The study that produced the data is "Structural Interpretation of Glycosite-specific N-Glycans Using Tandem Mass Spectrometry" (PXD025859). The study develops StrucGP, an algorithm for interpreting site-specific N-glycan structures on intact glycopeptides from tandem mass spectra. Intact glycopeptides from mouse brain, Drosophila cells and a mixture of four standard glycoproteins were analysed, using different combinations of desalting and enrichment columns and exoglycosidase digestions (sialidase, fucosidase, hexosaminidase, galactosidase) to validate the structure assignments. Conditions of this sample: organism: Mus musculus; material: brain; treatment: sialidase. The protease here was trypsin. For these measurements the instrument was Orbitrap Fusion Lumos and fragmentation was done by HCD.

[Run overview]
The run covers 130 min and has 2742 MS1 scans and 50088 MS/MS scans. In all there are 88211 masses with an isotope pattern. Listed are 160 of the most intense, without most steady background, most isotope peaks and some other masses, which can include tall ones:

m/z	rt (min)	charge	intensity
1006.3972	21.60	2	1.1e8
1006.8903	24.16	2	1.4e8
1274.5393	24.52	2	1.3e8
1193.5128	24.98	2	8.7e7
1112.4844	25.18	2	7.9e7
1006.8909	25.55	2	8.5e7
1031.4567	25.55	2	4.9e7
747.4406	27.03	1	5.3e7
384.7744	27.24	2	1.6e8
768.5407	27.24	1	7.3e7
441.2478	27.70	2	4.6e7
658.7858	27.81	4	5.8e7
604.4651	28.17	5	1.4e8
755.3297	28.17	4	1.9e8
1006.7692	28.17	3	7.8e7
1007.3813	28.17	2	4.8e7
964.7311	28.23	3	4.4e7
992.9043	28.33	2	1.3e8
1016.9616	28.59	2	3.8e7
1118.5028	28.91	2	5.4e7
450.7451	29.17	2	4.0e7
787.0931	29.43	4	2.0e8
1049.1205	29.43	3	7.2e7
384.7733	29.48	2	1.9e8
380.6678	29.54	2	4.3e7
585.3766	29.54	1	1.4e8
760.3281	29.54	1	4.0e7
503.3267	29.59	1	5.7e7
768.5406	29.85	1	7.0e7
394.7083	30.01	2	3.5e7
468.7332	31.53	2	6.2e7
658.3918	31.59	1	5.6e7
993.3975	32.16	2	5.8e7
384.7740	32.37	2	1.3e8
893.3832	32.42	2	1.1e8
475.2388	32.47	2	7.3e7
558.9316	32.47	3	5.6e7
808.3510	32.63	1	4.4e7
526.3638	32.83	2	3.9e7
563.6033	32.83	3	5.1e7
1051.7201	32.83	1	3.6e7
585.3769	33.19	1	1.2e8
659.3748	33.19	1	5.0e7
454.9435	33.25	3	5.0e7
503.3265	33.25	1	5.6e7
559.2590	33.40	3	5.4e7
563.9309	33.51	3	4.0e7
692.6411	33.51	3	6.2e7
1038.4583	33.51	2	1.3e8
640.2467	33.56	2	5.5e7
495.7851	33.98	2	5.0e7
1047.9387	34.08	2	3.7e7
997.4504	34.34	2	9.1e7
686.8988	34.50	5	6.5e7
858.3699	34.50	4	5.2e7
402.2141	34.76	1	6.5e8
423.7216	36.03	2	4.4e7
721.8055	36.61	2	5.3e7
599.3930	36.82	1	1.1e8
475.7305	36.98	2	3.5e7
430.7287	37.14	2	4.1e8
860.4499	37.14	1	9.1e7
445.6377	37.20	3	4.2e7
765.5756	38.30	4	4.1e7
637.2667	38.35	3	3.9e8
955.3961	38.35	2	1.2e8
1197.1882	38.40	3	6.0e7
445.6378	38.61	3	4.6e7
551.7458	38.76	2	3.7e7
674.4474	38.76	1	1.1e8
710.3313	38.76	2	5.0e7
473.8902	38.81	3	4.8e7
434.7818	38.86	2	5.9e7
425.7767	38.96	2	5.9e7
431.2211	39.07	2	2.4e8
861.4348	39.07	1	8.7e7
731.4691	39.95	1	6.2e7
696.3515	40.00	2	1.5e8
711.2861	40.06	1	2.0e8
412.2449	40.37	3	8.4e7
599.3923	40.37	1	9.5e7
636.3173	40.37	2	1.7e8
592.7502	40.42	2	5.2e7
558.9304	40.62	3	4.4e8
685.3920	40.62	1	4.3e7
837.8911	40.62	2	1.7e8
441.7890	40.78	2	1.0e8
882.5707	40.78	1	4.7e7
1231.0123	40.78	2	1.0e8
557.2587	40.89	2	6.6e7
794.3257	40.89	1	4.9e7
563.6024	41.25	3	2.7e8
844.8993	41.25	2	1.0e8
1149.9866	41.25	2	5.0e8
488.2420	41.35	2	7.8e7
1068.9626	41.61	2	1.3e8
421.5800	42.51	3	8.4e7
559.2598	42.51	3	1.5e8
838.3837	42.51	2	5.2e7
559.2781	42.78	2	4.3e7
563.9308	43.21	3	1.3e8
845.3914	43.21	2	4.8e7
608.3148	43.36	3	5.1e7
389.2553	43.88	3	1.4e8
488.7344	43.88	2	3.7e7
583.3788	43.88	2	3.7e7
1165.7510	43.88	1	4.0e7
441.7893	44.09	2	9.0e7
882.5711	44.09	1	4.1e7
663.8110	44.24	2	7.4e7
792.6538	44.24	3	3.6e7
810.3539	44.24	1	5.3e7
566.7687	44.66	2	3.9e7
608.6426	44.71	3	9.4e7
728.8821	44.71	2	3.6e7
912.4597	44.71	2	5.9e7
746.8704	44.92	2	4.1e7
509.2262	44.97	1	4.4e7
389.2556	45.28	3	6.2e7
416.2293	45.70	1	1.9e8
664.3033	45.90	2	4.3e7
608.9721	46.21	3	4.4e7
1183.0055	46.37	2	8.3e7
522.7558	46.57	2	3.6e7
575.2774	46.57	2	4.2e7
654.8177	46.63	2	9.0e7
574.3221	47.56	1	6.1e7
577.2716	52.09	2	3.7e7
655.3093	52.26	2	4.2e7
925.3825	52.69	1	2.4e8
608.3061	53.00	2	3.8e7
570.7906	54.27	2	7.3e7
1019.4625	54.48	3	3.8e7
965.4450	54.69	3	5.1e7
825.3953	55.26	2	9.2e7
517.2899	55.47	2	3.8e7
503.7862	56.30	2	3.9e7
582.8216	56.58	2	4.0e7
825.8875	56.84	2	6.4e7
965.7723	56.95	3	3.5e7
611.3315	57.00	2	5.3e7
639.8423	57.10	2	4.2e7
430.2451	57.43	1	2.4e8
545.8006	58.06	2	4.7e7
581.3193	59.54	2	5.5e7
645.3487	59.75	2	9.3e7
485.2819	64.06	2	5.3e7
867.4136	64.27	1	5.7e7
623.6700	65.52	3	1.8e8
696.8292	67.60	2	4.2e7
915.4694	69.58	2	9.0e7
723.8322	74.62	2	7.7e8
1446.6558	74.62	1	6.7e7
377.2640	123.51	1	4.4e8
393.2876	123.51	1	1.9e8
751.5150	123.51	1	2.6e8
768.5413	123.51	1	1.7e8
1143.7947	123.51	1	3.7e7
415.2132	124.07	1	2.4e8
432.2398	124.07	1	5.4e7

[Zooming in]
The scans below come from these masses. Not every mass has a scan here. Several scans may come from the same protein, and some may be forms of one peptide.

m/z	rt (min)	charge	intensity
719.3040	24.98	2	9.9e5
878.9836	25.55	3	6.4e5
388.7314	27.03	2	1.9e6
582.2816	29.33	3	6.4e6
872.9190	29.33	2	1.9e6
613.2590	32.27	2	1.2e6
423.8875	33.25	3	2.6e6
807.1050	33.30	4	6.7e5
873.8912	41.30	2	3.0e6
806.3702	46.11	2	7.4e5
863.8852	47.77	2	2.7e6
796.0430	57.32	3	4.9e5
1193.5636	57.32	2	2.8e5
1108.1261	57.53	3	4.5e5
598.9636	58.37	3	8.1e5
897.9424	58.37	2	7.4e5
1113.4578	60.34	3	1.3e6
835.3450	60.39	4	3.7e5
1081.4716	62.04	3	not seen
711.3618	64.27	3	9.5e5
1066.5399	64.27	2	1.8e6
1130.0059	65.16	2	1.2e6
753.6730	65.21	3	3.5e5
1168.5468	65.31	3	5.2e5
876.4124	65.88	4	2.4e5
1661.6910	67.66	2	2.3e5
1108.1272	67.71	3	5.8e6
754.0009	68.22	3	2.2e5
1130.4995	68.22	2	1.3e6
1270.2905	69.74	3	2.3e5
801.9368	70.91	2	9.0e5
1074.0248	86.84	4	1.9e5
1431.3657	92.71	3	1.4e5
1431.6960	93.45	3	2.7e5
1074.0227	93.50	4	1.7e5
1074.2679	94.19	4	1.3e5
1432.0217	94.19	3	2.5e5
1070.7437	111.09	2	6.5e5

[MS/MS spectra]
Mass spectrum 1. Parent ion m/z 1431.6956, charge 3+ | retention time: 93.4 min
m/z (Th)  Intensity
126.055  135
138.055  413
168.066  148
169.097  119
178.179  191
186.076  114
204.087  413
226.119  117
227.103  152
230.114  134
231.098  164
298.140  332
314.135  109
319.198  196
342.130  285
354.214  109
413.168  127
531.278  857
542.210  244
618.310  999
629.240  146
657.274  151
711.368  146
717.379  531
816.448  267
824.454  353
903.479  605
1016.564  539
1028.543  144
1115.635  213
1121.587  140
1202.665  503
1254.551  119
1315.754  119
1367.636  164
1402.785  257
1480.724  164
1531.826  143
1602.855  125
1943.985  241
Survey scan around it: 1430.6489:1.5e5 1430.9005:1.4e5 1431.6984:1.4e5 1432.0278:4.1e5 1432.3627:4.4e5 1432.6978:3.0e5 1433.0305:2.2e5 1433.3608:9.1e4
Candidate: TQ(+0.98)EPAEPQKDELLGFTDQSFSPEDAESLSVLSVVSPDTAK (0.85)
Source protein: Microtubule-associated protein 1A (Map1a, Q9QYR6)
Annotation:
169.097  int(PA)
226.119  int(PQ)
227.103  int(EP)
231.098  b2
298.140  int(EPA)
314.135  int(SPE)
319.198  y3
342.130  b3-H2O
354.214  int(PQK)
413.168  int(PEDA)
531.278  y5
542.210  int(PEDAE)
618.310  y6
629.240  int(PEDAES)
657.274  b6
711.368  int(PQKDEL)
717.379  y7
816.448  y8
903.479  y9
1016.564  y10
1115.635  y11
1202.665  y12
1254.551  b11
1315.754  y13
1367.636  b12
1402.785  y14
1480.724  b13
1531.826  y15
1602.855  y16
1943.985  y19

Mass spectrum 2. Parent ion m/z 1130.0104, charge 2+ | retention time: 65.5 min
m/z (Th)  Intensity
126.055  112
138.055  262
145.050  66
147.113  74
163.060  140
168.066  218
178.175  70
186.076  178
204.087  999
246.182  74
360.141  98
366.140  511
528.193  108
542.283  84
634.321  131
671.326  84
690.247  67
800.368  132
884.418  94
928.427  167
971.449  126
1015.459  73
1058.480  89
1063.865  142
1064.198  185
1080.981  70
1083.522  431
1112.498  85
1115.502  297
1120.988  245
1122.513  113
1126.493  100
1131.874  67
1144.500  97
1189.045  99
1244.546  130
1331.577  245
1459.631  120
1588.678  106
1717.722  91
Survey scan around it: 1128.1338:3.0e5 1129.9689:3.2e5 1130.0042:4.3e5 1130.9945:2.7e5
Candidate: VAELEEEQSQ(+0.98)GSSSYSDWVK (0.99)
Source protein: Microtubule-associated protein 1A (Map1a, Q9QYR6)
Annotation:
147.113  y1
246.182  y2
542.283  b5
634.321  y5
671.326  b6
800.368  b7
884.418  y7
928.427  b8
971.449  y8
1015.459  b9
1058.480  y9
1115.502  y10
1120.988  precursor-H2O^2
1126.493  b10-H2O
1144.500  b10
1244.546  y11
1331.577  y12
1459.631  y13
1588.678  y14
1717.722  y15

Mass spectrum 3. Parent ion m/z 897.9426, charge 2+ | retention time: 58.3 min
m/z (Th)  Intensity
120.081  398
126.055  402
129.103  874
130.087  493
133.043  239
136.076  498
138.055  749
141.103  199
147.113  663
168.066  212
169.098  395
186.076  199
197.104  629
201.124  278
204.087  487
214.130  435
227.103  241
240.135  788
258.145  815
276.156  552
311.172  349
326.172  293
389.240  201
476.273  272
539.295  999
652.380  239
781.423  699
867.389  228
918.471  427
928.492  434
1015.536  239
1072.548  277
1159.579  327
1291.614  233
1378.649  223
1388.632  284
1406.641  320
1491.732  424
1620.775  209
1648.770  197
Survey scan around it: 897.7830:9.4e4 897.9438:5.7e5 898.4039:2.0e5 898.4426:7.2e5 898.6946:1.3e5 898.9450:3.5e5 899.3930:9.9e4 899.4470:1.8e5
Candidate: GRPLDIEFSGSC(+57.02)SLEK (0.99)
Source protein: NADH dehydrogenase [ubiquinone] 1 alpha subcomplex subunit 10, mitochondrial (Ndufa10, Q99LC3)
Annotation:
120.081  Imm-F
129.103  y1-H2O
130.087  y1-NH3
133.043  Imm-C(cam)
147.113  y1
197.104  b2-NH3
201.124  int(SL)
214.130  b2
258.145  y2-H2O
276.156  y2
326.172  int(PLD)
389.240  y3
476.273  y4
539.295  b5
652.380  b6
781.423  b7
867.389  y8
928.492  b8
1072.548  b10
1159.579  b11
1378.649  a13
1388.632  b13-H2O
1406.641  b13
1620.775  a15
1648.770  b15

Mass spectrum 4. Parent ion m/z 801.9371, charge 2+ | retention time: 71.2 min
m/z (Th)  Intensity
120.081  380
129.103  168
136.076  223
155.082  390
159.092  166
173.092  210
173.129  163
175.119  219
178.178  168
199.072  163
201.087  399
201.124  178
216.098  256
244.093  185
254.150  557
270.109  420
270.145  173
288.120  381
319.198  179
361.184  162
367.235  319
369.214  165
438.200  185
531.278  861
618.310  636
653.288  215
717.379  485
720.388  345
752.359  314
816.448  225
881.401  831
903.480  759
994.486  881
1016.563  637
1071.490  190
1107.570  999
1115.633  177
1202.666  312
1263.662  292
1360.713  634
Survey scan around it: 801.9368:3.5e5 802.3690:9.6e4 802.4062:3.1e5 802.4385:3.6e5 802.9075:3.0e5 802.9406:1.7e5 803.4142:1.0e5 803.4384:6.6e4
Against scan 1, the neutral mass is about 2690.21 Da lighter. Shared peaks include that scan's y5, y6, y7, y8, y9, y10, y11 and y12.
Candidate: AESLSVLSVVSPDTAK (0.99)
Source protein: Microtubule-associated protein 1A (Map1a, Q9QYR6)
Annotation:
129.103  y1-H2O
173.092  a2
201.087  b2
201.124  y2-NH3
270.109  b3-H2O
288.120  b3
319.198  y3
531.278  y5
618.310  y6
717.379  y7
816.448  y8
903.480  y9
1016.563  y10
1115.633  y11
1202.666  y12

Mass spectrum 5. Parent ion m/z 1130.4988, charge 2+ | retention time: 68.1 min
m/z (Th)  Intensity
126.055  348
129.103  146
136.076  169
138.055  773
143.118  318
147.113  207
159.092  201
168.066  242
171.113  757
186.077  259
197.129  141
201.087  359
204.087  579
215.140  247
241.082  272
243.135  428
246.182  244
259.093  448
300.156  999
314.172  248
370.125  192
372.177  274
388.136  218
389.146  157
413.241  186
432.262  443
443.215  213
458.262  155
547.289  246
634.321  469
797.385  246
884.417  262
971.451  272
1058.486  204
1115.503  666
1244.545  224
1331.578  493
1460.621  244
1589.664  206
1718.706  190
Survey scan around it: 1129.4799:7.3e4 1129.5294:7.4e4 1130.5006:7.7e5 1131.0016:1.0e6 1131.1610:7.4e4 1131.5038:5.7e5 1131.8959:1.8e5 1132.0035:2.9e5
Relative to scan 2, this peptide measures about 0.98 Da heavier. Shared peaks include that scan's y2, y5, y7, y8, y9, y10, y11 and y12. Shifted by that mass: scan 2's y13 to 1460.621, y14 to 1589.664, y15 to 1718.706.
Candidate: VAELEEEQ(+0.98)SQ(+0.98)GSSSYSDWVK (0.99)
Source protein: Microtubule-associated protein 1A (Map1a, Q9QYR6)
Annotation:
129.103  y1-H2O
136.076  Imm-Y
143.118  a2
147.113  y1
159.092  Imm-W
171.113  b2
201.087  int(AE)
215.140  int(EL-CO)
241.082  int(EE-H2O)
243.135  int(EL)
246.182  y2
259.093  int(EE)
300.156  b3
314.172  int(AEL)
370.125  int(EEE-H2O)
372.177  int(ELE)
388.136  int(EEE)
389.146  int(SDW)
413.241  b4
432.262  y3
443.215  int(AELE)
547.289  y4
634.321  y5
797.385  y6
884.417  y7
971.451  y8
1058.486  y9
1115.503  y10
1244.545  y11
1331.578  y12
1460.621  y13
1589.664  y14
1718.706  y15

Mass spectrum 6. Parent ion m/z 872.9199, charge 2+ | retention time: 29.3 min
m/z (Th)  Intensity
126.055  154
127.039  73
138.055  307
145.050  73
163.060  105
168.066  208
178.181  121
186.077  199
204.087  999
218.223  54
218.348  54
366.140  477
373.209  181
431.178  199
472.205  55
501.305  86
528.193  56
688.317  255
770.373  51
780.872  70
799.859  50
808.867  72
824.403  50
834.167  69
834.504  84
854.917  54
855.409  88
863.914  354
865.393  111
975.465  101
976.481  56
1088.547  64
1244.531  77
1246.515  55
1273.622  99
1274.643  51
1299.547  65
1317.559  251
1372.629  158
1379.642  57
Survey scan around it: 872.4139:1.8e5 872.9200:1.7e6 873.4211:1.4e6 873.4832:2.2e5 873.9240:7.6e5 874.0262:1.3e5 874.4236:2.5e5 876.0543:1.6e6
Candidate: PSGTEGQLSEEEKPEK (0.99)
Source protein: Seipin (Bscl2, Q9Z2E9)
Annotation:
373.209  y3
472.205  b5
501.305  y4
770.373  b8
780.872  y14^2
799.859  b15^2
824.403  y15^2
863.914  precursor-H2O^2
975.465  y8
1088.547  y9
1244.531  b12
1273.622  y11
1372.629  b13

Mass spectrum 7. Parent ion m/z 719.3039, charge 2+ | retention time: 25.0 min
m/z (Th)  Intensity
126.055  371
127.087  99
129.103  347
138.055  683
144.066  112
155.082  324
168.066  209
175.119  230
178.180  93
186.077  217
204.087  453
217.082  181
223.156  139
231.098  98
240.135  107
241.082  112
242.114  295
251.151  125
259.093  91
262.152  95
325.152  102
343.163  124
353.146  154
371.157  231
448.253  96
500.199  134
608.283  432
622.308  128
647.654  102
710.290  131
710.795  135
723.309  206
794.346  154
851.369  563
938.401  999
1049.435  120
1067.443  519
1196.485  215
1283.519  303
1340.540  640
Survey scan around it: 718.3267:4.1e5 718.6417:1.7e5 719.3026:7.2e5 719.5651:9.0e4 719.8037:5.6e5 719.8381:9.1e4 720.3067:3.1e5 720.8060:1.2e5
Candidate: PGSEESGADC(+57.02)SVSR (0.99)
Source protein: MAP6 domain-containing protein 1 (Map6d1, Q14BB9)
Annotation:
127.087  a2
155.082  b2
175.119  y1
217.082  int(SE)
231.098  int(EE-CO)
241.082  int(EE-H2O)
242.114  b3
259.093  int(EE)
262.152  y2
343.163  a4
353.146  b4-H2O
371.157  b4
448.253  y4
500.199  b5
608.283  y5
710.290  precursor-H2O^2
710.795  precursor-H2O^2 iso1
723.309  y6
794.346  y7
851.369  y8
938.401  y9
1049.435  y10-H2O
1067.443  y10
1196.485  y11
1283.519  y12
1340.540  y13

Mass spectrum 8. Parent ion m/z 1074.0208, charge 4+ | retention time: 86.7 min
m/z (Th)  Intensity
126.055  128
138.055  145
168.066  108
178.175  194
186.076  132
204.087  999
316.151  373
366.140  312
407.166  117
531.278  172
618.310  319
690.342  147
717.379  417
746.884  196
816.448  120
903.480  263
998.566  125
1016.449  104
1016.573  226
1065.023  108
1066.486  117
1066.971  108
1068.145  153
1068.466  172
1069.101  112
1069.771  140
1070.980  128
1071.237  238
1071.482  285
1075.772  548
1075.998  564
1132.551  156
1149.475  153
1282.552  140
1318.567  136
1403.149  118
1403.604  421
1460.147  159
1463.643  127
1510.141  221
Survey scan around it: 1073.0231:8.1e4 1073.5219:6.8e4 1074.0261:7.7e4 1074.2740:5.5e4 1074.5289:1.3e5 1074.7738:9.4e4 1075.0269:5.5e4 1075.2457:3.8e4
Candidate: TQ(+0.98)EPAEPQKDELLGFTDQSFSPEDAESLSVLSVVSPDTAK (0.25) or TQEPAEPQ(+0.98)KDELLGFTDQSFSPEDAESLSVLSVVSPDTAK (0.10) or TQEPAEPQKDELLGFTDQ(+0.98)SFSPEDAESLSVLSVVSPDTAK (0.10) or TQEPAEPQKDELLGFTDQSFSPEDAESLSVLSVVSPDTAK isolated at M+1 (0.05)
Source protein: Microtubule-associated protein 1A (Map1a, Q9QYR6), if the peptide is right
Annotation for the first candidate:
531.278  y5
618.310  y6
717.379  y7
816.448  y8
903.480  y9
1016.573  y10
1069.771  precursor-NH3^4

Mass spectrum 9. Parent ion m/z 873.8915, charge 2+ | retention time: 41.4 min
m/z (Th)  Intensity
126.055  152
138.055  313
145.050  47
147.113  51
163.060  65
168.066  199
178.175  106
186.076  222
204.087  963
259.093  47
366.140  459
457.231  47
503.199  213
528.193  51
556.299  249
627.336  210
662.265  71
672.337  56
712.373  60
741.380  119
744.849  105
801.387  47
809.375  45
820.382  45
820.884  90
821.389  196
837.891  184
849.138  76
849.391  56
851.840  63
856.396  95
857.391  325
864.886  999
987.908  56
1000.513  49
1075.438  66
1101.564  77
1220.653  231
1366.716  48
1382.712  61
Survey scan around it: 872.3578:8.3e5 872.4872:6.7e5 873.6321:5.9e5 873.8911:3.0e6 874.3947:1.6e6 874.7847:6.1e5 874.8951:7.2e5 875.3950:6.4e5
Candidate: EEEEETKAESFYQK (0.85)
Source protein: Microtubule-associated protein 1A (Map1a, Q9QYR6)
Annotation:
147.113  y1
259.093  b2
672.337  y5
744.849  y12^2
801.387  y6
809.375  y13^2
864.886  precursor-H2O^2
1000.513  y8
1075.438  b9
1101.564  y9

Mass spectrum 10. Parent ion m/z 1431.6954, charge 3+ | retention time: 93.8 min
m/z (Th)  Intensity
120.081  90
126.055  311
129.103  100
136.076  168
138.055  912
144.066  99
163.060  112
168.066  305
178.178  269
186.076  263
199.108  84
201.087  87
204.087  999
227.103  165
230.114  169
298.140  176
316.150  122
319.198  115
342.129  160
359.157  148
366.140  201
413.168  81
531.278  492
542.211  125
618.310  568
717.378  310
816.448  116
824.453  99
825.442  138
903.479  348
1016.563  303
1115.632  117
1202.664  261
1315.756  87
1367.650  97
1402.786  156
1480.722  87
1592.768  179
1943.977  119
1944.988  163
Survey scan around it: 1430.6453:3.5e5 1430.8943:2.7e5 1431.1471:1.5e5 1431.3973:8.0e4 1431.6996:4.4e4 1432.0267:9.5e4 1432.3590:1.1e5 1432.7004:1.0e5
The same precursor as scan 1 and at about the same time. A modification may sit on another residue here, which would move the fragments between the two sites. The peaks in common include scan 1's y8, y9, y10, y11, y12, y13, y14 and y19.
Candidate: TQEPAEPQ(+0.98)KDELLGFTDQSFSPEDAESLSVLSVVSPDTAK (0.75)
Source protein: Microtubule-associated protein 1A (Map1a, Q9QYR6), if the peptide is right
Annotation:
120.081  Imm-F
129.103  y1-H2O
199.108  int(EP-CO)
201.087  int(AE)
227.103  int(EP)
230.114  b2
298.140  int(EPA)
319.198  y3
342.129  b3-NH3
359.157  b3
413.168  int(PEDA)
531.278  y5
542.211  int(PEDAE)
618.310  y6
717.378  y7
816.448  y8
903.479  y9
1016.563  y10
1115.632  y11
1202.664  y12
1315.756  y13
1402.786  y14
1480.722  b13
1943.977  y19
1944.988  y19 iso1

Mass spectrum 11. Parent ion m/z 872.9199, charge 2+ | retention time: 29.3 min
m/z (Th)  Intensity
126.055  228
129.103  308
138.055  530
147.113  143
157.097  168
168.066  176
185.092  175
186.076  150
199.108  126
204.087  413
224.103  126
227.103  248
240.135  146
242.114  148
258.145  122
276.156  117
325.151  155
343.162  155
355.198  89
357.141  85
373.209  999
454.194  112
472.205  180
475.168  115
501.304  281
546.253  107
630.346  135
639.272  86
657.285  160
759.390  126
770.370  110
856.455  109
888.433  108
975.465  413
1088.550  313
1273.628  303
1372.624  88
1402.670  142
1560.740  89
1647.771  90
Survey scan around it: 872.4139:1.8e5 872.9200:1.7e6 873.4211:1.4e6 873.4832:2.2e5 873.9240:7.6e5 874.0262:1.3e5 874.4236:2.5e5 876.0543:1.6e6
The same precursor as scan 6 and at about the same time. Recurring here: that scan's b5, b8, b13, y3, y4, y8, y9 and y11.
Candidate: PSGTEGQLSEEEKPEK (0.99)
Source protein: Seipin (Bscl2, Q9Z2E9)
Annotation:
129.103  y1-H2O
147.113  y1
157.097  a2
185.092  b2
199.108  int(PE-CO)
224.103  b3-H2O
227.103  int(PE)
242.114  b3
258.145  y2-H2O
276.156  y2
325.151  b4-H2O
343.162  b4
355.198  y3-H2O
373.209  y3
454.194  b5-H2O
472.205  b5
475.168  int(SEEE)
501.304  y4
630.346  y5
639.272  b7-H2O
657.285  b7
759.390  y6
770.370  b8
888.433  y7
975.465  y8
1088.550  y9
1273.628  y11
1372.624  b13
1402.670  y12
1560.740  y14
1647.771  y15

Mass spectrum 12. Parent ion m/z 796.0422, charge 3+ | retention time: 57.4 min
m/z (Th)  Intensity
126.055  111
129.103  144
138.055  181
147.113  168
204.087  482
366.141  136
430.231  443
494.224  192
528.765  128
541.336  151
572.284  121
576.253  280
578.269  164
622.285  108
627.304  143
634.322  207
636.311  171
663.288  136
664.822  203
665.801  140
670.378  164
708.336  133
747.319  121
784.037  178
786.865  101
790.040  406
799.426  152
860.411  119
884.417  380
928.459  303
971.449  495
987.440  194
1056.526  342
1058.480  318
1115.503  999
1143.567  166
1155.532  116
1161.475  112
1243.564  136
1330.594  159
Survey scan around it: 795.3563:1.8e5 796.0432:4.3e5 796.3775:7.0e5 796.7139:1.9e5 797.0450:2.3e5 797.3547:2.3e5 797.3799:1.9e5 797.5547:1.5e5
Relative to scan 5, this peptide measures about 126.12 Da heavier. Recurring here: scan 5's y1, y5, y7, y8, y9 and y10.
Candidate: KVAELEEEQSQGSSSYSDWVK (0.99)
Source protein: Microtubule-associated protein 1A (Map1a, Q9QYR6)
Annotation:
129.103  y1-H2O
147.113  y1
528.765  b9^2
541.336  b5
572.284  b10^2
622.285  y11^2
627.304  b11-H2O^2
634.322  y5
636.311  b11^2
664.822  b12^2
665.801  y12^2
670.378  b6
708.336  b13^2
790.040  precursor-H2O^3
799.426  b7
884.417  y7
928.459  b8
971.449  y8
1056.526  b9
1058.480  y9
1115.503  y10
1243.564  y11
1330.594  y12

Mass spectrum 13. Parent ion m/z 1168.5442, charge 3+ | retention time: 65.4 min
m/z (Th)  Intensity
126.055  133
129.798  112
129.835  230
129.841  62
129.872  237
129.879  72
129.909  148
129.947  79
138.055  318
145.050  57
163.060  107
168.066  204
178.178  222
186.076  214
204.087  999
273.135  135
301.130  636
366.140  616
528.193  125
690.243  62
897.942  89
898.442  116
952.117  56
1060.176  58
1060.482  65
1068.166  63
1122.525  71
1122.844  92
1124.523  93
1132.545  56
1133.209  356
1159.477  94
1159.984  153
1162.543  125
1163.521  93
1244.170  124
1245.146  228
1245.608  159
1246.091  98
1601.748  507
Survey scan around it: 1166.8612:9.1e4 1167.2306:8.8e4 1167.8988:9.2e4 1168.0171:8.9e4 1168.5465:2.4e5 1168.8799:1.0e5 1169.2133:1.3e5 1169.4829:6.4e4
Candidate: unidentified

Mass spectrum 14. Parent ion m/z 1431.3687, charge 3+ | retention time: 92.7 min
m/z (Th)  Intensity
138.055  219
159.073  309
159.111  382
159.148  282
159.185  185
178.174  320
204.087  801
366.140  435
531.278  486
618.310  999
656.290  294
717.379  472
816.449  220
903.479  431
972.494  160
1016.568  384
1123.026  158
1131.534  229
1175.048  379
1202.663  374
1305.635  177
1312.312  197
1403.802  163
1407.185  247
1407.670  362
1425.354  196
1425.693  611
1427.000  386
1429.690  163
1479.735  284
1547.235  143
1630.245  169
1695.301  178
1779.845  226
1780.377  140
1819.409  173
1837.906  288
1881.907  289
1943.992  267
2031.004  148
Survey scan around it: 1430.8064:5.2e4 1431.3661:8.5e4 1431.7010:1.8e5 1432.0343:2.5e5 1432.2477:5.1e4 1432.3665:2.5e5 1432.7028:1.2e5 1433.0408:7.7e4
Relative to scan 1, the neutral mass is about 0.98 Da lighter. Recurring here: scan 1's y5, y6, y7, y8, y9, y10, y12 and y19. Shifted by that mass: scan 1's b6 to 656.290, b13 to 1479.735.
Candidate: TQEPAEPQKDELLGFTDQSFSPEDAESLSVLSVVSPDTAK (0.90)
Source protein: Microtubule-associated protein 1A (Map1a, Q9QYR6)
Annotation:
531.278  y5
618.310  y6
656.290  b6
717.379  y7
816.449  y8
903.479  y9
972.494  y19^2
1016.568  y10
1123.026  b20-NH3^2
1131.534  b20^2
1175.048  b21^2
1202.663  y12
1407.185  y27^2
1425.354  precursor-H2O^3
1425.693  precursor-NH3^3
1479.735  b13
1630.245  b30-NH3^2
1695.301  b31^2
1779.845  b33-NH3^2
1943.992  y19
2031.004  y20

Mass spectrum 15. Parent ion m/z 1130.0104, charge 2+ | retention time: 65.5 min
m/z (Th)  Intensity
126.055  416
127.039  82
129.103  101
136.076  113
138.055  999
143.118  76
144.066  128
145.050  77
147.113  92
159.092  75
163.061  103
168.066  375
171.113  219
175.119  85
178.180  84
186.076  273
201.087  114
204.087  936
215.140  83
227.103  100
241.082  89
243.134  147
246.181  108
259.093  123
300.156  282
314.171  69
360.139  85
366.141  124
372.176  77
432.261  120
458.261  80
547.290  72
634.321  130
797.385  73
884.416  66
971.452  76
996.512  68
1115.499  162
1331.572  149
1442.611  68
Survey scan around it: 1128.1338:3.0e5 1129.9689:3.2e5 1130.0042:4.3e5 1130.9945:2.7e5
Same precursor as scan 2 and at about the same time. The peaks in common include scan 2's y1, y2, y5, y7, y8, y10 and y12.
Candidate: VAELEEEQSQ(+0.98)GSSSYSDWVK (0.95)
Source protein: Microtubule-associated protein 1A (Map1a, Q9QYR6)
Annotation:
129.103  y1-H2O
136.076  Imm-Y
143.118  a2
147.113  y1
159.092  Imm-W
171.113  b2
246.181  y2
300.156  b3
314.171  int(AEL)
372.176  int(ELE)
432.261  y3
547.290  y4
634.321  y5
797.385  y6
884.416  y7
971.452  y8
1115.499  y10
1331.572  y12
1442.611  y13-NH3

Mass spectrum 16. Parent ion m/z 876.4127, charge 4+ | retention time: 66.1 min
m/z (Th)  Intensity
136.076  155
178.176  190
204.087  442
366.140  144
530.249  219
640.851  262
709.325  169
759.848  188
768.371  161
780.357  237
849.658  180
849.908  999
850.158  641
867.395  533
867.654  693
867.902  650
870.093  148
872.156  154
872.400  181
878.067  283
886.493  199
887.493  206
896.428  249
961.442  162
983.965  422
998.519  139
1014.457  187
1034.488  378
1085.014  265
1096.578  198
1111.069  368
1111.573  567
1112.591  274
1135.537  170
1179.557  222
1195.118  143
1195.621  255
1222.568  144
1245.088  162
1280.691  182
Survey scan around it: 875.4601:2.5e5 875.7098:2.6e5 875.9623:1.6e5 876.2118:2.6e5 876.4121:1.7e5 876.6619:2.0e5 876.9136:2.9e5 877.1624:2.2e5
Candidate: HYPEAGIQYSSTTTGDGRPLDIEFSGSC(+57.02)SLEK (0.90)
Source protein: NADH dehydrogenase [ubiquinone] 1 alpha subcomplex subunit 10, mitochondrial (Ndufa10, Q99LC3)
Annotation:
136.076  Imm-Y
530.249  b9^2
709.325  b13-H2O^2
759.848  b14-H2O^2
768.371  b7
780.357  y7
867.395  y8
872.156  precursor-NH3^4
872.400  precursor-NH3^4 iso1
896.428  b8
961.442  b18^2
983.965  y18^2
1014.457  y9
1034.488  y19^2
1085.014  y20^2
1135.537  y21^2
1222.568  y23^2
1245.088  b23^2

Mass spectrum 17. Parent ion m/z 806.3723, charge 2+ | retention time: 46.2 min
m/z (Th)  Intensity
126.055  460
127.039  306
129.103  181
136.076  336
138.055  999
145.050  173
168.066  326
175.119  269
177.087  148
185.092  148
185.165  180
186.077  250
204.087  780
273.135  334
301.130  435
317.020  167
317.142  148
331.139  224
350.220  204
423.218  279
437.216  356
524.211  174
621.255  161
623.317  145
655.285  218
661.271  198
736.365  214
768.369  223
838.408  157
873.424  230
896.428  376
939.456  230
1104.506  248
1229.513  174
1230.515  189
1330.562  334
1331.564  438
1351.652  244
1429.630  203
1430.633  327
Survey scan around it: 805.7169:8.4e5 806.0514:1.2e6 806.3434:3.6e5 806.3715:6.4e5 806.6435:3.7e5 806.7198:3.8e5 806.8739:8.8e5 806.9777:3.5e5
Candidate: HYPEAGIQYSSTTTG (0.90)
Source protein: NADH dehydrogenase [ubiquinone] 1 alpha subcomplex subunit 10, mitochondrial (Ndufa10, Q99LC3)
Annotation:
136.076  Imm-Y
177.087  y2
273.135  a2
301.130  b2
655.285  b6
768.369  b7
896.428  b8

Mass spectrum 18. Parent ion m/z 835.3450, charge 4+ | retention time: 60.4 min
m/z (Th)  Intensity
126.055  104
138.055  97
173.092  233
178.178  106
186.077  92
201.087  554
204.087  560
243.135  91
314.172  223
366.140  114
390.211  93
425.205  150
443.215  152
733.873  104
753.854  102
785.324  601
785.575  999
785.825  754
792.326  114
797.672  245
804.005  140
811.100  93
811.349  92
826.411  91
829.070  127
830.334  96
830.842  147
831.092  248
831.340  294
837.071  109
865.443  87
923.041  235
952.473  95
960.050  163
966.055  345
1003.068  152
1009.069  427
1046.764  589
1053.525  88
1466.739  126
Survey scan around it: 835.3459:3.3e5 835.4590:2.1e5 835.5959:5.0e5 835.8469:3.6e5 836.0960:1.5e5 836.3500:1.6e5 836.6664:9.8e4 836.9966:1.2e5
Candidate: unassigned

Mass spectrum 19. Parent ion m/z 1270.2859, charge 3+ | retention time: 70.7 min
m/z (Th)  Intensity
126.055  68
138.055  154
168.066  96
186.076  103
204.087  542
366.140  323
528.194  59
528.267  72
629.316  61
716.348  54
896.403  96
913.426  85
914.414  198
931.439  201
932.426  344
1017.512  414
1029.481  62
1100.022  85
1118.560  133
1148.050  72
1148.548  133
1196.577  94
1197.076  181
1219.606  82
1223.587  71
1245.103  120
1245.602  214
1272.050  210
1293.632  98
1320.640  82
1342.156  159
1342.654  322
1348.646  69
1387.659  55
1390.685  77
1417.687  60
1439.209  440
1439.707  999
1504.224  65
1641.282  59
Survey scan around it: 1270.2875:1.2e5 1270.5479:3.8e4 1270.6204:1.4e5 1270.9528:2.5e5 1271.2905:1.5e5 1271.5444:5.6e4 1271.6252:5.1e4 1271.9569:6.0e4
Candidate: ALDEVTSSQ(+0.98)PPPPPPPPPPTQ(+0.98)EAQETTPSLDEELSK (0.40) or ALDEVTSSQ(+0.98)PPPPPPPPPPTQEAQ(+0.98)ETTPSLDEELSK (0.35) or ALDEVTSSQPPPPPPPPPPTQ(+0.98)EAQETTPSLDEELSK isolated at M+1 (0.10)
Source protein: Drebrin (Dbn1, Q9QXS6)
Annotation for the first candidate:
528.267  b5
629.316  b6
716.348  b7
914.414  b9-H2O
932.426  b9
1017.512  y9
1029.481  b10
1118.560  y10
1148.050  y21^2
1148.548  y21^2 iso1
1196.577  y22^2
1197.076  y22^2 iso1
1219.606  y11
1223.587  b12
1245.103  y23^2
1245.602  y23^2 iso1
1293.632  y24^2
1320.640  b13
1342.156  y25^2
1342.654  y25^2 iso1
1348.646  y12
1390.685  y26^2
1417.687  b14
1439.209  y27^2
1439.707  y27^2 iso1
1641.282  y31^2

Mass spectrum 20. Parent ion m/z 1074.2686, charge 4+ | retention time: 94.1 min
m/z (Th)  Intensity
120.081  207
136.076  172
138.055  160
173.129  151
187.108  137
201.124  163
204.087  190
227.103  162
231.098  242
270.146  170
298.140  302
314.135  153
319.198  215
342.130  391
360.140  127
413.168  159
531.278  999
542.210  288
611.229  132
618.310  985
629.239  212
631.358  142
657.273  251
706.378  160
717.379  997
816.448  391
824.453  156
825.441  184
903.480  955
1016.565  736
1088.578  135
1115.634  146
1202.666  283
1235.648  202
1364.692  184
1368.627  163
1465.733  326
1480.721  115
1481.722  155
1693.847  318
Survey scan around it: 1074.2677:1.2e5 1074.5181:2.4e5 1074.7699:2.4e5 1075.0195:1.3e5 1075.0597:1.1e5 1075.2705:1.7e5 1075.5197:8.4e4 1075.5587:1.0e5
Candidate: TQ(+0.98)EPAEPQKDELLGFTDQSFSPEDAESLSVLSVVSPDTAK isolated at M+1 (0.35) or TQ(+0.98)EPAEPQ(+0.98)KDELLGFTDQSFSPEDAESLSVLSVVSPDTAK (0.30) or TQ(+0.98)EPAEPQKDELLGFTDQ(+0.98)SFSPEDAESLSVLSVVSPDTAK (0.20)
Source protein: Microtubule-associated protein 1A (Map1a, Q9QYR6)
Annotation for the first candidate:
120.081  Imm-F
187.108  int(SV)
201.124  y2-NH3
227.103  int(EP)
231.098  b2
298.140  int(EPA)
314.135  int(SPE)
319.198  y3
342.130  b3-H2O
360.140  b3
413.168  int(PEDA)
531.278  y5
542.210  int(PEDAE)
618.310  y6
629.239  int(PEDAES)
657.273  b6
717.379  y7
816.448  y8
903.480  y9
1016.565  y10
1115.634  y11
1202.666  y12
1480.721  b13
1481.722  b13 iso1

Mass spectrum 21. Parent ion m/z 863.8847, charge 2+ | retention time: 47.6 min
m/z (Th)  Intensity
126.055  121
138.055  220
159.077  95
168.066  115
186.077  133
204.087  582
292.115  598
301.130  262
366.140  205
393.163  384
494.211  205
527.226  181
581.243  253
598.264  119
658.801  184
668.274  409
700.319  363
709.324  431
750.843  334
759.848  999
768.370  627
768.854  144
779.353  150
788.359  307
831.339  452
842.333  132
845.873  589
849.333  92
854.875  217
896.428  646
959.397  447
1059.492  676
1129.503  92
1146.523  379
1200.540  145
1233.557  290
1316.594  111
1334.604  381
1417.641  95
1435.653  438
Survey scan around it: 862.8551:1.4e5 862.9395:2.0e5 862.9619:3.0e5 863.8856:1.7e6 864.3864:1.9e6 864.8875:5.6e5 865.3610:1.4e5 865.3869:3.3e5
Relative to scan 17, the neutral mass is about 115.02 Da heavier. The peaks in common include that scan's b2, b7 and b8. Moved by the same mass: scan 17's y2 to 292.115 (y3 here).
Candidate: HYPEAGIQYSSTTTGD (0.99)
Source protein: NADH dehydrogenase [ubiquinone] 1 alpha subcomplex subunit 10, mitochondrial (Ndufa10, Q99LC3)
Annotation:
159.077  int(TG)
292.115  y3
301.130  b2
393.163  y4
494.211  y5
527.226  b4
581.243  y6
598.264  b5
658.801  b12-H2O^2
668.274  y7
709.324  b13-H2O^2
759.848  b14-H2O^2
768.370  b7
768.854  b14^2
788.359  b15-H2O^2
831.339  y8
854.875  precursor-H2O^2
896.428  b8
959.397  y9
1059.492  b9
1129.503  y11
1146.523  b10
1200.540  y12
1233.557  b11
1316.594  b12-H2O
1334.604  b12
1417.641  b13-H2O
1435.653  b13

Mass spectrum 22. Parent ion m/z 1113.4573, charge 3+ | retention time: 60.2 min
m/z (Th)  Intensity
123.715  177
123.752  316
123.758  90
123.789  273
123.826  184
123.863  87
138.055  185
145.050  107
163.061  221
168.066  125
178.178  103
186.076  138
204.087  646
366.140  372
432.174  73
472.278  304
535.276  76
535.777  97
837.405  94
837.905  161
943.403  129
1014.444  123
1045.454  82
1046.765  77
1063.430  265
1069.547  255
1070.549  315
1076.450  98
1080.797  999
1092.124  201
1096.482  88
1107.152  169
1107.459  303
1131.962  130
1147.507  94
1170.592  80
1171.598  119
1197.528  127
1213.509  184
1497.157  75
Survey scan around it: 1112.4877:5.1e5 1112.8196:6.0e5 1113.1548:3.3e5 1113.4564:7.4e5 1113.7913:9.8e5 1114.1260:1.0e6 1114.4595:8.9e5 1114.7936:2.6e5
Candidate: AELEEM(+15.99)EEVHPSDEEEEETKAES(+79.97)FYQK (0.35) or AELEEM(+15.99)EEVHPSDEEEEET(+79.97)KAESFYQK (0.10) or AELEEM(+15.99)EEVHPS(+79.97)DEEEEETKAESFYQK (0.10)
Source protein: Microtubule-associated protein 1A (Map1a, Q9QYR6), if the peptide is right
Annotation for the first candidate:
432.174  y6-H2O^2
1014.444  y17-H3PO4^2
1046.765  y25^3
1063.430  y17^2
1076.450  b9
1080.797  precursor-H3PO4^3
1092.124  precursor-CH4SO^3
1107.459  precursor-H2O^3
1131.962  y18^2
1213.509  b10

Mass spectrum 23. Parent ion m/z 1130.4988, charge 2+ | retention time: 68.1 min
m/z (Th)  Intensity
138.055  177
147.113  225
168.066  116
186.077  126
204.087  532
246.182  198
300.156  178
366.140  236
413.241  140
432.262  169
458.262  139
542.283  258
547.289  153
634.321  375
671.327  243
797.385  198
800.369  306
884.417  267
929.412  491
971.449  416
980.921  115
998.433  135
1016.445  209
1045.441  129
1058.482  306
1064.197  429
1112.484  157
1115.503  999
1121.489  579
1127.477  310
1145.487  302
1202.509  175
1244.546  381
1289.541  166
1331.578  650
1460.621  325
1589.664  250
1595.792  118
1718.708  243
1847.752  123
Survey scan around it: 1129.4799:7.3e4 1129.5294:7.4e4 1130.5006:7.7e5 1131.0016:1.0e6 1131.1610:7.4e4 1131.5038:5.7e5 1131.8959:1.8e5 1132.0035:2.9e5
Same precursor as scan 5 and at about the same time. Shared peaks include that scan's y8, y9, y10, y11, y12, y13, y14 and y15.
Candidate: VAELEEEQ(+0.98)SQ(+0.98)GSSSYSDWVK (0.99)
Source protein: Microtubule-associated protein 1A (Map1a, Q9QYR6)
Annotation:
147.113  y1
246.182  y2
300.156  b3
413.241  b4
432.262  y3
542.283  b5
547.289  y4
634.321  y5
671.327  b6
797.385  y6
800.369  b7
884.417  y7
929.412  b8
971.449  y8
980.921  y17^2
998.433  b9-H2O
1016.445  b9
1045.441  y18^2
1058.482  y9
1115.503  y10
1121.489  precursor-H2O^2
1127.477  b10-H2O
1145.487  b10
1202.509  b11
1244.546  y11
1289.541  b12
1331.578  y12
1460.621  y13
1589.664  y14
1718.708  y15
1847.752  y16

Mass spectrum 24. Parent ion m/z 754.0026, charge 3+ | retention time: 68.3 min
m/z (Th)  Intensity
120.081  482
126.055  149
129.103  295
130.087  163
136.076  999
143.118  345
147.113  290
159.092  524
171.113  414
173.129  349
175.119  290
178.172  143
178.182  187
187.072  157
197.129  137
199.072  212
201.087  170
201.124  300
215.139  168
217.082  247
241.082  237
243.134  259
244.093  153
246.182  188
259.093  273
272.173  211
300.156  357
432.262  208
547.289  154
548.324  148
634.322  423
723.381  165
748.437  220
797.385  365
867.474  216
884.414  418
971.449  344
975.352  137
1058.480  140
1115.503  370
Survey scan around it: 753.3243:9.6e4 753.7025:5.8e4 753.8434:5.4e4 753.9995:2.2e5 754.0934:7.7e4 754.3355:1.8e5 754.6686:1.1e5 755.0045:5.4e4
Candidate: VAELEEEQ(+0.98)SQGSSSYSDWVK isolated at M+1 (0.35) or VAELEEEQ(+0.98)SQ(+0.98)GSSSYSDWVK (0.30) or VAELEEEQSQ(+0.98)GSSSYSDWVK isolated at M+1 (0.20)
Source protein: Microtubule-associated protein 1A (Map1a, Q9QYR6)
Annotation for the first candidate:
129.103  y1-H2O
130.087  y1-NH3
136.076  Imm-Y
143.118  a2
147.113  y1
159.092  Imm-W
171.113  b2
199.072  int(Q(+0.98)S-H2O)
201.087  int(AE)
215.139  int(EL-CO)
217.082  int(Q(+0.98)S)
241.082  int(EE-H2O)
243.134  int(EL)
246.182  y2
259.093  int(EE)
300.156  b3
432.262  y3
547.289  y4
634.322  y5
797.385  y6
884.414  y7
971.449  y8
1058.480  y9
1115.503  y10

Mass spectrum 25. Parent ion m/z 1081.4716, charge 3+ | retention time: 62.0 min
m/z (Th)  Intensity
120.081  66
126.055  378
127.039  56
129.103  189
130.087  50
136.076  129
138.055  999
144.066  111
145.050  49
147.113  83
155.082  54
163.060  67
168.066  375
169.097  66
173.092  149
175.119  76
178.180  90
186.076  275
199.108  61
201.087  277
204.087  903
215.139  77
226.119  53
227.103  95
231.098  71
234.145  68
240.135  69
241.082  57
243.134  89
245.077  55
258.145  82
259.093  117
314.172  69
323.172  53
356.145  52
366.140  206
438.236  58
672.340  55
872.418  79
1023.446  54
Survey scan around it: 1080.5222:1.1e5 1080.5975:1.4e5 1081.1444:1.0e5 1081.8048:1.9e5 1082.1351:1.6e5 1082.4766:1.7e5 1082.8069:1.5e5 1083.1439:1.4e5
Candidate: AELEEMEEVHPSDEEEEETKAESFYQK (0.90)
Source protein: Microtubule-associated protein 1A (Map1a, Q9QYR6)
Annotation:
120.081  Imm-F
129.103  y1-H2O
130.087  y1-NH3
136.076  Imm-Y
147.113  y1
173.092  a2
201.087  b2
258.145  y2-NH3
314.172  b3
438.236  y3
672.340  y5
872.418  y7
1023.446  y17^2

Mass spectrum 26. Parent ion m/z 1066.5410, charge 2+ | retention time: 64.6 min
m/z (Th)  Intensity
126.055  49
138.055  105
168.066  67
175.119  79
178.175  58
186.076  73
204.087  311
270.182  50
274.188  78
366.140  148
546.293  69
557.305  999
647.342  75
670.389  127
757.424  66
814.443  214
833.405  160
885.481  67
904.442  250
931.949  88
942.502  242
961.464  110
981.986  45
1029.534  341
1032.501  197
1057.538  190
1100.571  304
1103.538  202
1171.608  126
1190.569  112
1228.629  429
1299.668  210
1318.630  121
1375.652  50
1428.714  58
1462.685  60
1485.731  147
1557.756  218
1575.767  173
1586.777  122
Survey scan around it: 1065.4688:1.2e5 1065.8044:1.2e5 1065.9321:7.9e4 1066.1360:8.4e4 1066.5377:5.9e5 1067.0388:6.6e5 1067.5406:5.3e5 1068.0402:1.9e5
Candidate: AVVFETGEAGAASGAGSLPGEVR (0.99)
Source protein: Microtubule-associated protein 1A (Map1a, Q9QYR6)
Annotation:
175.119  y1
270.182  b3
274.188  y2
546.293  b5
557.305  y5
647.342  b6
670.389  y6
757.424  y7
814.443  y8
833.405  b8
885.481  y9
904.442  b9
931.949  y20^2
942.502  y10
961.464  b10
1029.534  y11
1032.501  b11
1057.538  precursor-H2O^2
1100.571  y12
1103.538  b12
1171.608  y13
1190.569  b13
1228.629  y14
1299.668  y15
1318.630  b15
1375.652  b16
1428.714  y16
1462.685  b17
1485.731  y17
1557.756  b18-H2O
1575.767  b18
1586.777  y18

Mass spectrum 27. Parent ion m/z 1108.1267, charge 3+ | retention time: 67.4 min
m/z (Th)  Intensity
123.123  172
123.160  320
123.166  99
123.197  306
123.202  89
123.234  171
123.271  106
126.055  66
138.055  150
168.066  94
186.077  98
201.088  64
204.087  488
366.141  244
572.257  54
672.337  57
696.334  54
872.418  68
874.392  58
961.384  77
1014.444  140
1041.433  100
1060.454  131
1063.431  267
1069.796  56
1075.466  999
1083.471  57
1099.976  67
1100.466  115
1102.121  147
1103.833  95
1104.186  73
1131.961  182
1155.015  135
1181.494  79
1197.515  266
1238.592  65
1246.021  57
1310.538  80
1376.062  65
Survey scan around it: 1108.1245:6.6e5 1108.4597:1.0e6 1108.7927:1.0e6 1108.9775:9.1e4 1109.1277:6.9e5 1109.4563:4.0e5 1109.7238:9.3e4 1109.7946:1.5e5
Candidate: AELEEMEEVHPS(+79.97)DEEEEETKAESFYQK (0.45) or AELEEMEEVHPSDEEEEET(+79.97)KAESFYQK (0.35)
Source protein: Microtubule-associated protein 1A (Map1a, Q9QYR6)
Annotation for the first candidate:
201.088  b2
572.257  b5
672.337  y5
872.418  y7
961.384  b8
1014.444  y17-H3PO4^2
1041.433  y25^3
1060.454  b9
1063.431  y17^2
1075.466  precursor-H3PO4^3
1102.121  precursor-H2O^3
1131.961  y18^2
1181.494  y19^2
1197.515  b10
1246.021  y20^2
1310.538  y21^2
1376.062  y22^2

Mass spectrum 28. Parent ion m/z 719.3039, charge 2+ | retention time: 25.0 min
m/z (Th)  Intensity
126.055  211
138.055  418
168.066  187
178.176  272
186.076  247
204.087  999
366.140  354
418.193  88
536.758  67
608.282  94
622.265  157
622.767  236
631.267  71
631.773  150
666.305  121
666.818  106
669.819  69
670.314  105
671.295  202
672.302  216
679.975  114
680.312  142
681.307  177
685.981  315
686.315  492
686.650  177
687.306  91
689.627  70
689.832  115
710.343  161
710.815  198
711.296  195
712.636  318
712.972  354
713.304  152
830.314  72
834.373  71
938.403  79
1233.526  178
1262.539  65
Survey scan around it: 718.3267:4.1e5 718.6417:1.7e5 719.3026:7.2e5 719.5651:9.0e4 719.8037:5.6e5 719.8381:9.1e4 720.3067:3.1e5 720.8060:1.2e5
Candidate: PGSEESGADC(+57.02)SVSR (0.45)
Source protein: MAP6 domain-containing protein 1 (Map6d1, Q14BB9), if the peptide is right
Annotation:
608.282  y5
830.314  b9
938.403  y9

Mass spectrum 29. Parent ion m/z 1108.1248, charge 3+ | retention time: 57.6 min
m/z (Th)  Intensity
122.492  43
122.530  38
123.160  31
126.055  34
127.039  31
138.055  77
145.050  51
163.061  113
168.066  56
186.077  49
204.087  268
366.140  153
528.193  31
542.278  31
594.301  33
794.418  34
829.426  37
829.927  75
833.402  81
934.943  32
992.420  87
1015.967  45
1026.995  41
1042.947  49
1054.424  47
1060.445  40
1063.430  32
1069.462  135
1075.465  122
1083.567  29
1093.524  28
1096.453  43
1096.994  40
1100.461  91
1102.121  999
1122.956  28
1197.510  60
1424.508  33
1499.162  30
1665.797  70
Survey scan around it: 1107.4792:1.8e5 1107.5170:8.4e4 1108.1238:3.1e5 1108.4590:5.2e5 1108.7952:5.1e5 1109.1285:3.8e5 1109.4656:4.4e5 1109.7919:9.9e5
Candidate: AELEEMEEVHPSDEEEEETKAES(+79.97)FYQK (0.35) or AELEEMEEVHPSDEEEEET(+79.97)KAESFYQK (0.15)
Source protein: Microtubule-associated protein 1A (Map1a, Q9QYR6), if the peptide is right
Annotation for the first candidate:
542.278  y9-H3PO4^2
1054.424  y17-H2O^2
1060.445  b9
1063.430  y17^2
1075.465  precursor-H3PO4^3
1083.567  y9-H3PO4
1102.121  precursor-H2O^3
1122.956  y18-H2O^2
1197.510  b10

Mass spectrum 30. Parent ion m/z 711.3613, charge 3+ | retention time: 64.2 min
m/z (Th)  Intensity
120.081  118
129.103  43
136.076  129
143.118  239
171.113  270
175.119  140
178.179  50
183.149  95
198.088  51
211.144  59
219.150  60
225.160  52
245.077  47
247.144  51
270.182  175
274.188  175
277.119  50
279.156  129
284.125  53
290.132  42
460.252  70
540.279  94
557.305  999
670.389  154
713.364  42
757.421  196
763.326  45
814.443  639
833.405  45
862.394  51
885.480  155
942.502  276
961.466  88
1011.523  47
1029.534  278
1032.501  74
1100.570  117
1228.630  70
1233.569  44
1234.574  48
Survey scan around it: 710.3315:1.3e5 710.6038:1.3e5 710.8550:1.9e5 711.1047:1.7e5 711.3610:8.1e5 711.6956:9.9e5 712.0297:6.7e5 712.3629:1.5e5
Same neutral mass as scan 26, at another charge and at about the same time. Recurring here: scan 26's y6, y7, y8, y9, y10, y11, y12 and y14.
Candidate: AVVFETGEAGAASGAGSLPGEVR (0.99)
Source protein: Microtubule-associated protein 1A (Map1a, Q9QYR6)
Annotation:
120.081  Imm-F
143.118  a2
171.113  b2
175.119  y1
183.149  int(LP-CO)
211.144  int(LP)
219.150  int(VF-CO)
247.144  int(VF)
270.182  b3
274.188  y2
277.119  int(FE)
279.156  y5^2
284.125  int(PGE)
460.252  y4
540.279  y5-NH3
557.305  y5
670.389  y6
757.421  y7
814.443  y8
833.405  b8
885.480  y9
942.502  y10
961.466  b10
1011.523  y11-H2O
1029.534  y11
1032.501  b11
1100.570  y12
1228.630  y14

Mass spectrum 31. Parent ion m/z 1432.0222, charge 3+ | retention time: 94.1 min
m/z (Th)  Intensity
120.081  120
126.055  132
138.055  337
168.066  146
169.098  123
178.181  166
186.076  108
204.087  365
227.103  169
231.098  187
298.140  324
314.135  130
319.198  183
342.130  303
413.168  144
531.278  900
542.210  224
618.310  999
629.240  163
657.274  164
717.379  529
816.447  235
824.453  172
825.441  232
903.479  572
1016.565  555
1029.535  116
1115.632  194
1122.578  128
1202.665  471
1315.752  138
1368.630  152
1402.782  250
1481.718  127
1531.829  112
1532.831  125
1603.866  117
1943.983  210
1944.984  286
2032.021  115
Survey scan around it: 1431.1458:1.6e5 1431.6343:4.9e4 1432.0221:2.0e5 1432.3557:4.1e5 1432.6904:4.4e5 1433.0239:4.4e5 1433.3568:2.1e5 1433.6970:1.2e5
Relative to scan 1, this peptide measures about 0.98 Da heavier. The peaks in common include scan 1's y9, y10, y11, y12, y13, y14, y15 and y19. Shifted by that mass: that scan's b12 to 1368.630.
Candidate: TQ(+0.98)EPAEPQ(+0.98)KDELLGFTDQSFSPEDAESLSVLSVVSPDTAK (0.85)
Source protein: Microtubule-associated protein 1A (Map1a, Q9QYR6)
Annotation:
120.081  Imm-F
169.098  int(PA)
227.103  int(EP)
231.098  b2
298.140  int(EPA)
314.135  int(SPE)
319.198  y3
342.130  b3-H2O
413.168  int(PEDA)
531.278  y5
542.210  int(PEDAE)
618.310  y6
629.240  int(PEDAES)
657.274  b6
717.379  y7
816.447  y8
903.479  y9
1016.565  y10
1115.632  y11
1202.665  y12
1315.752  y13
1368.630  b12
1402.782  y14
1531.829  y15
1532.831  y15 iso1
1943.983  y19
1944.984  y19 iso1

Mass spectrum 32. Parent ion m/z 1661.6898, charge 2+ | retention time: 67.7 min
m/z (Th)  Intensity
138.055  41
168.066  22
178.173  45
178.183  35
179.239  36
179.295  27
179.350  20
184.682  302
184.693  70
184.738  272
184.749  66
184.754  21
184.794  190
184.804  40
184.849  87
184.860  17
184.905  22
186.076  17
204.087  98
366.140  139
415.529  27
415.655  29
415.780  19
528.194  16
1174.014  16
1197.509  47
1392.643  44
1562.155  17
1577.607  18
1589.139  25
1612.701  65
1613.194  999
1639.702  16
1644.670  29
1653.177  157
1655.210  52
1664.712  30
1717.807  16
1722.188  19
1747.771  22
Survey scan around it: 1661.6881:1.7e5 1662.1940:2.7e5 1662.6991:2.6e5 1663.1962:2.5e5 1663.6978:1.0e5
Candidate: AELEEMEEVHPSDEEEEETKAES(+79.97)FYQK (0.30) or AELEEMEEVHPSDEEEEET(+79.97)KAESFYQK (0.10) or AELEEMEEVHPS(+79.97)DEEEEETKAESFYQK (0.05)
Source protein: Microtubule-associated protein 1A (Map1a, Q9QYR6), if the peptide is right
Annotation for the first candidate:
1197.509  b10
1612.701  precursor-H3PO4^2
1653.177  precursor-NH3^2

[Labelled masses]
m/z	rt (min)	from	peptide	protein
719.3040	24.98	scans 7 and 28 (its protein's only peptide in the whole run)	PGSEESGADC(+57.02)SVSR	Map6d1 (rests on one peptide)
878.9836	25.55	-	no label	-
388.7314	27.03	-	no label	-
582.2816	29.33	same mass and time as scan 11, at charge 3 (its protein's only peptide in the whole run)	PSGTEGQLSEEEKPEK	Bscl2 (rests on one peptide)
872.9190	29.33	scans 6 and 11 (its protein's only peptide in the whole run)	PSGTEGQLSEEEKPEK	Bscl2 (rests on one peptide)
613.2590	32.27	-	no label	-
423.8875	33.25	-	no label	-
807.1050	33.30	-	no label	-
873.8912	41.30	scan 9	EEEEETKAESFYQK	Map1a
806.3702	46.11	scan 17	HYPEAGIQYSSTTTG	Ndufa10
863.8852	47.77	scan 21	HYPEAGIQYSSTTTGD	Ndufa10
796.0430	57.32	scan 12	KVAELEEEQSQGSSSYSDWVK	Map1a
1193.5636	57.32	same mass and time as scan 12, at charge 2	KVAELEEEQSQGSSSYSDWVK	Map1a
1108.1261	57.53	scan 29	AELEEMEEVHPSDEEEEETKAES(+79.97)FYQK (only a guess)	Map1a, if the peptide is right
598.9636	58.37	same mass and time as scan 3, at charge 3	GRPLDIEFSGSC(+57.02)SLEK	Ndufa10
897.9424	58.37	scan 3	GRPLDIEFSGSC(+57.02)SLEK	Ndufa10
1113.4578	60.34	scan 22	AELEEM(+15.99)EEVHPSDEEEEETKAES(+79.97)FYQK (only a guess)	Map1a, if the peptide is right
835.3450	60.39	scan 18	no label	-
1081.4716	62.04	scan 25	AELEEMEEVHPSDEEEEETKAESFYQK	Map1a
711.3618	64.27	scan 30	AVVFETGEAGAASGAGSLPGEVR	Map1a
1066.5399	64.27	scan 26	AVVFETGEAGAASGAGSLPGEVR	Map1a
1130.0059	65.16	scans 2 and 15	VAELEEEQSQ(+0.98)GSSSYSDWVK	Map1a
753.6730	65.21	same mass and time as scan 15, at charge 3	VAELEEEQSQ(+0.98)GSSSYSDWVK	Map1a
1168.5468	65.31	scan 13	no label	-
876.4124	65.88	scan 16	HYPEAGIQYSSTTTGDGRPLDIEFSGSC(+57.02)SLEK	Ndufa10
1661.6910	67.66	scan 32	AELEEMEEVHPSDEEEEETKAES(+79.97)FYQK (only a guess)	Map1a, if the peptide is right
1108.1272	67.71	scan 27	AELEEMEEVHPS(+79.97)DEEEEETKAESFYQK (site uncertain)	Map1a
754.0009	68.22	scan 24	VAELEEEQ(+0.98)SQGSSSYSDWVK isolated at M+1 (uncertain)	Map1a
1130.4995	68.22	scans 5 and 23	VAELEEEQ(+0.98)SQ(+0.98)GSSSYSDWVK	Map1a
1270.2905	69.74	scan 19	ALDEVTSSQ(+0.98)PPPPPPPPPPTQ(+0.98)EAQETTPSLDEELSK (modification uncertain)	Dbn1
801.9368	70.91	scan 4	AESLSVLSVVSPDTAK	Map1a
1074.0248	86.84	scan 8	TQ(+0.98)EPAEPQKDELLGFTDQSFSPEDAESLSVLSVVSPDTAK (only a guess)	Map1a, if the peptide is right
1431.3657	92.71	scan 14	TQEPAEPQKDELLGFTDQSFSPEDAESLSVLSVVSPDTAK	Map1a
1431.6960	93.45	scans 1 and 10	TQ(+0.98)EPAEPQKDELLGFTDQSFSPEDAESLSVLSVVSPDTAK	Map1a
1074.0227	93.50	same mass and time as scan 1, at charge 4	TQ(+0.98)EPAEPQKDELLGFTDQSFSPEDAESLSVLSVVSPDTAK	Map1a
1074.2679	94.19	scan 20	TQ(+0.98)EPAEPQKDELLGFTDQSFSPEDAESLSVLSVVSPDTAK isolated at M+1 (modification uncertain)	Map1a
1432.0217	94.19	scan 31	TQ(+0.98)EPAEPQ(+0.98)KDELLGFTDQSFSPEDAESLSVLSVVSPDTAK	Map1a
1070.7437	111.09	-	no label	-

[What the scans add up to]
- Scans 1, 2, 4, 5, 9, 12, 14, 15, 20, 23, 24, 25, 26, 27, 30 and 31: 7 peptides of Microtubule-associated protein 1A (Map1a, Q9QYR6). These scans cover residues 105-125, 656-682 and 1090-1152 of its 2776 residues. Scans 8, 10, 22, 29 and 32 may belong here too.
- Scans 3, 16, 17 and 21: 4 peptides of NADH dehydrogenase [ubiquinone] 1 alpha subcomplex subunit 10, mitochondrial (Ndufa10, Q99LC3). These scans cover residues 85-116 of its 355 residues.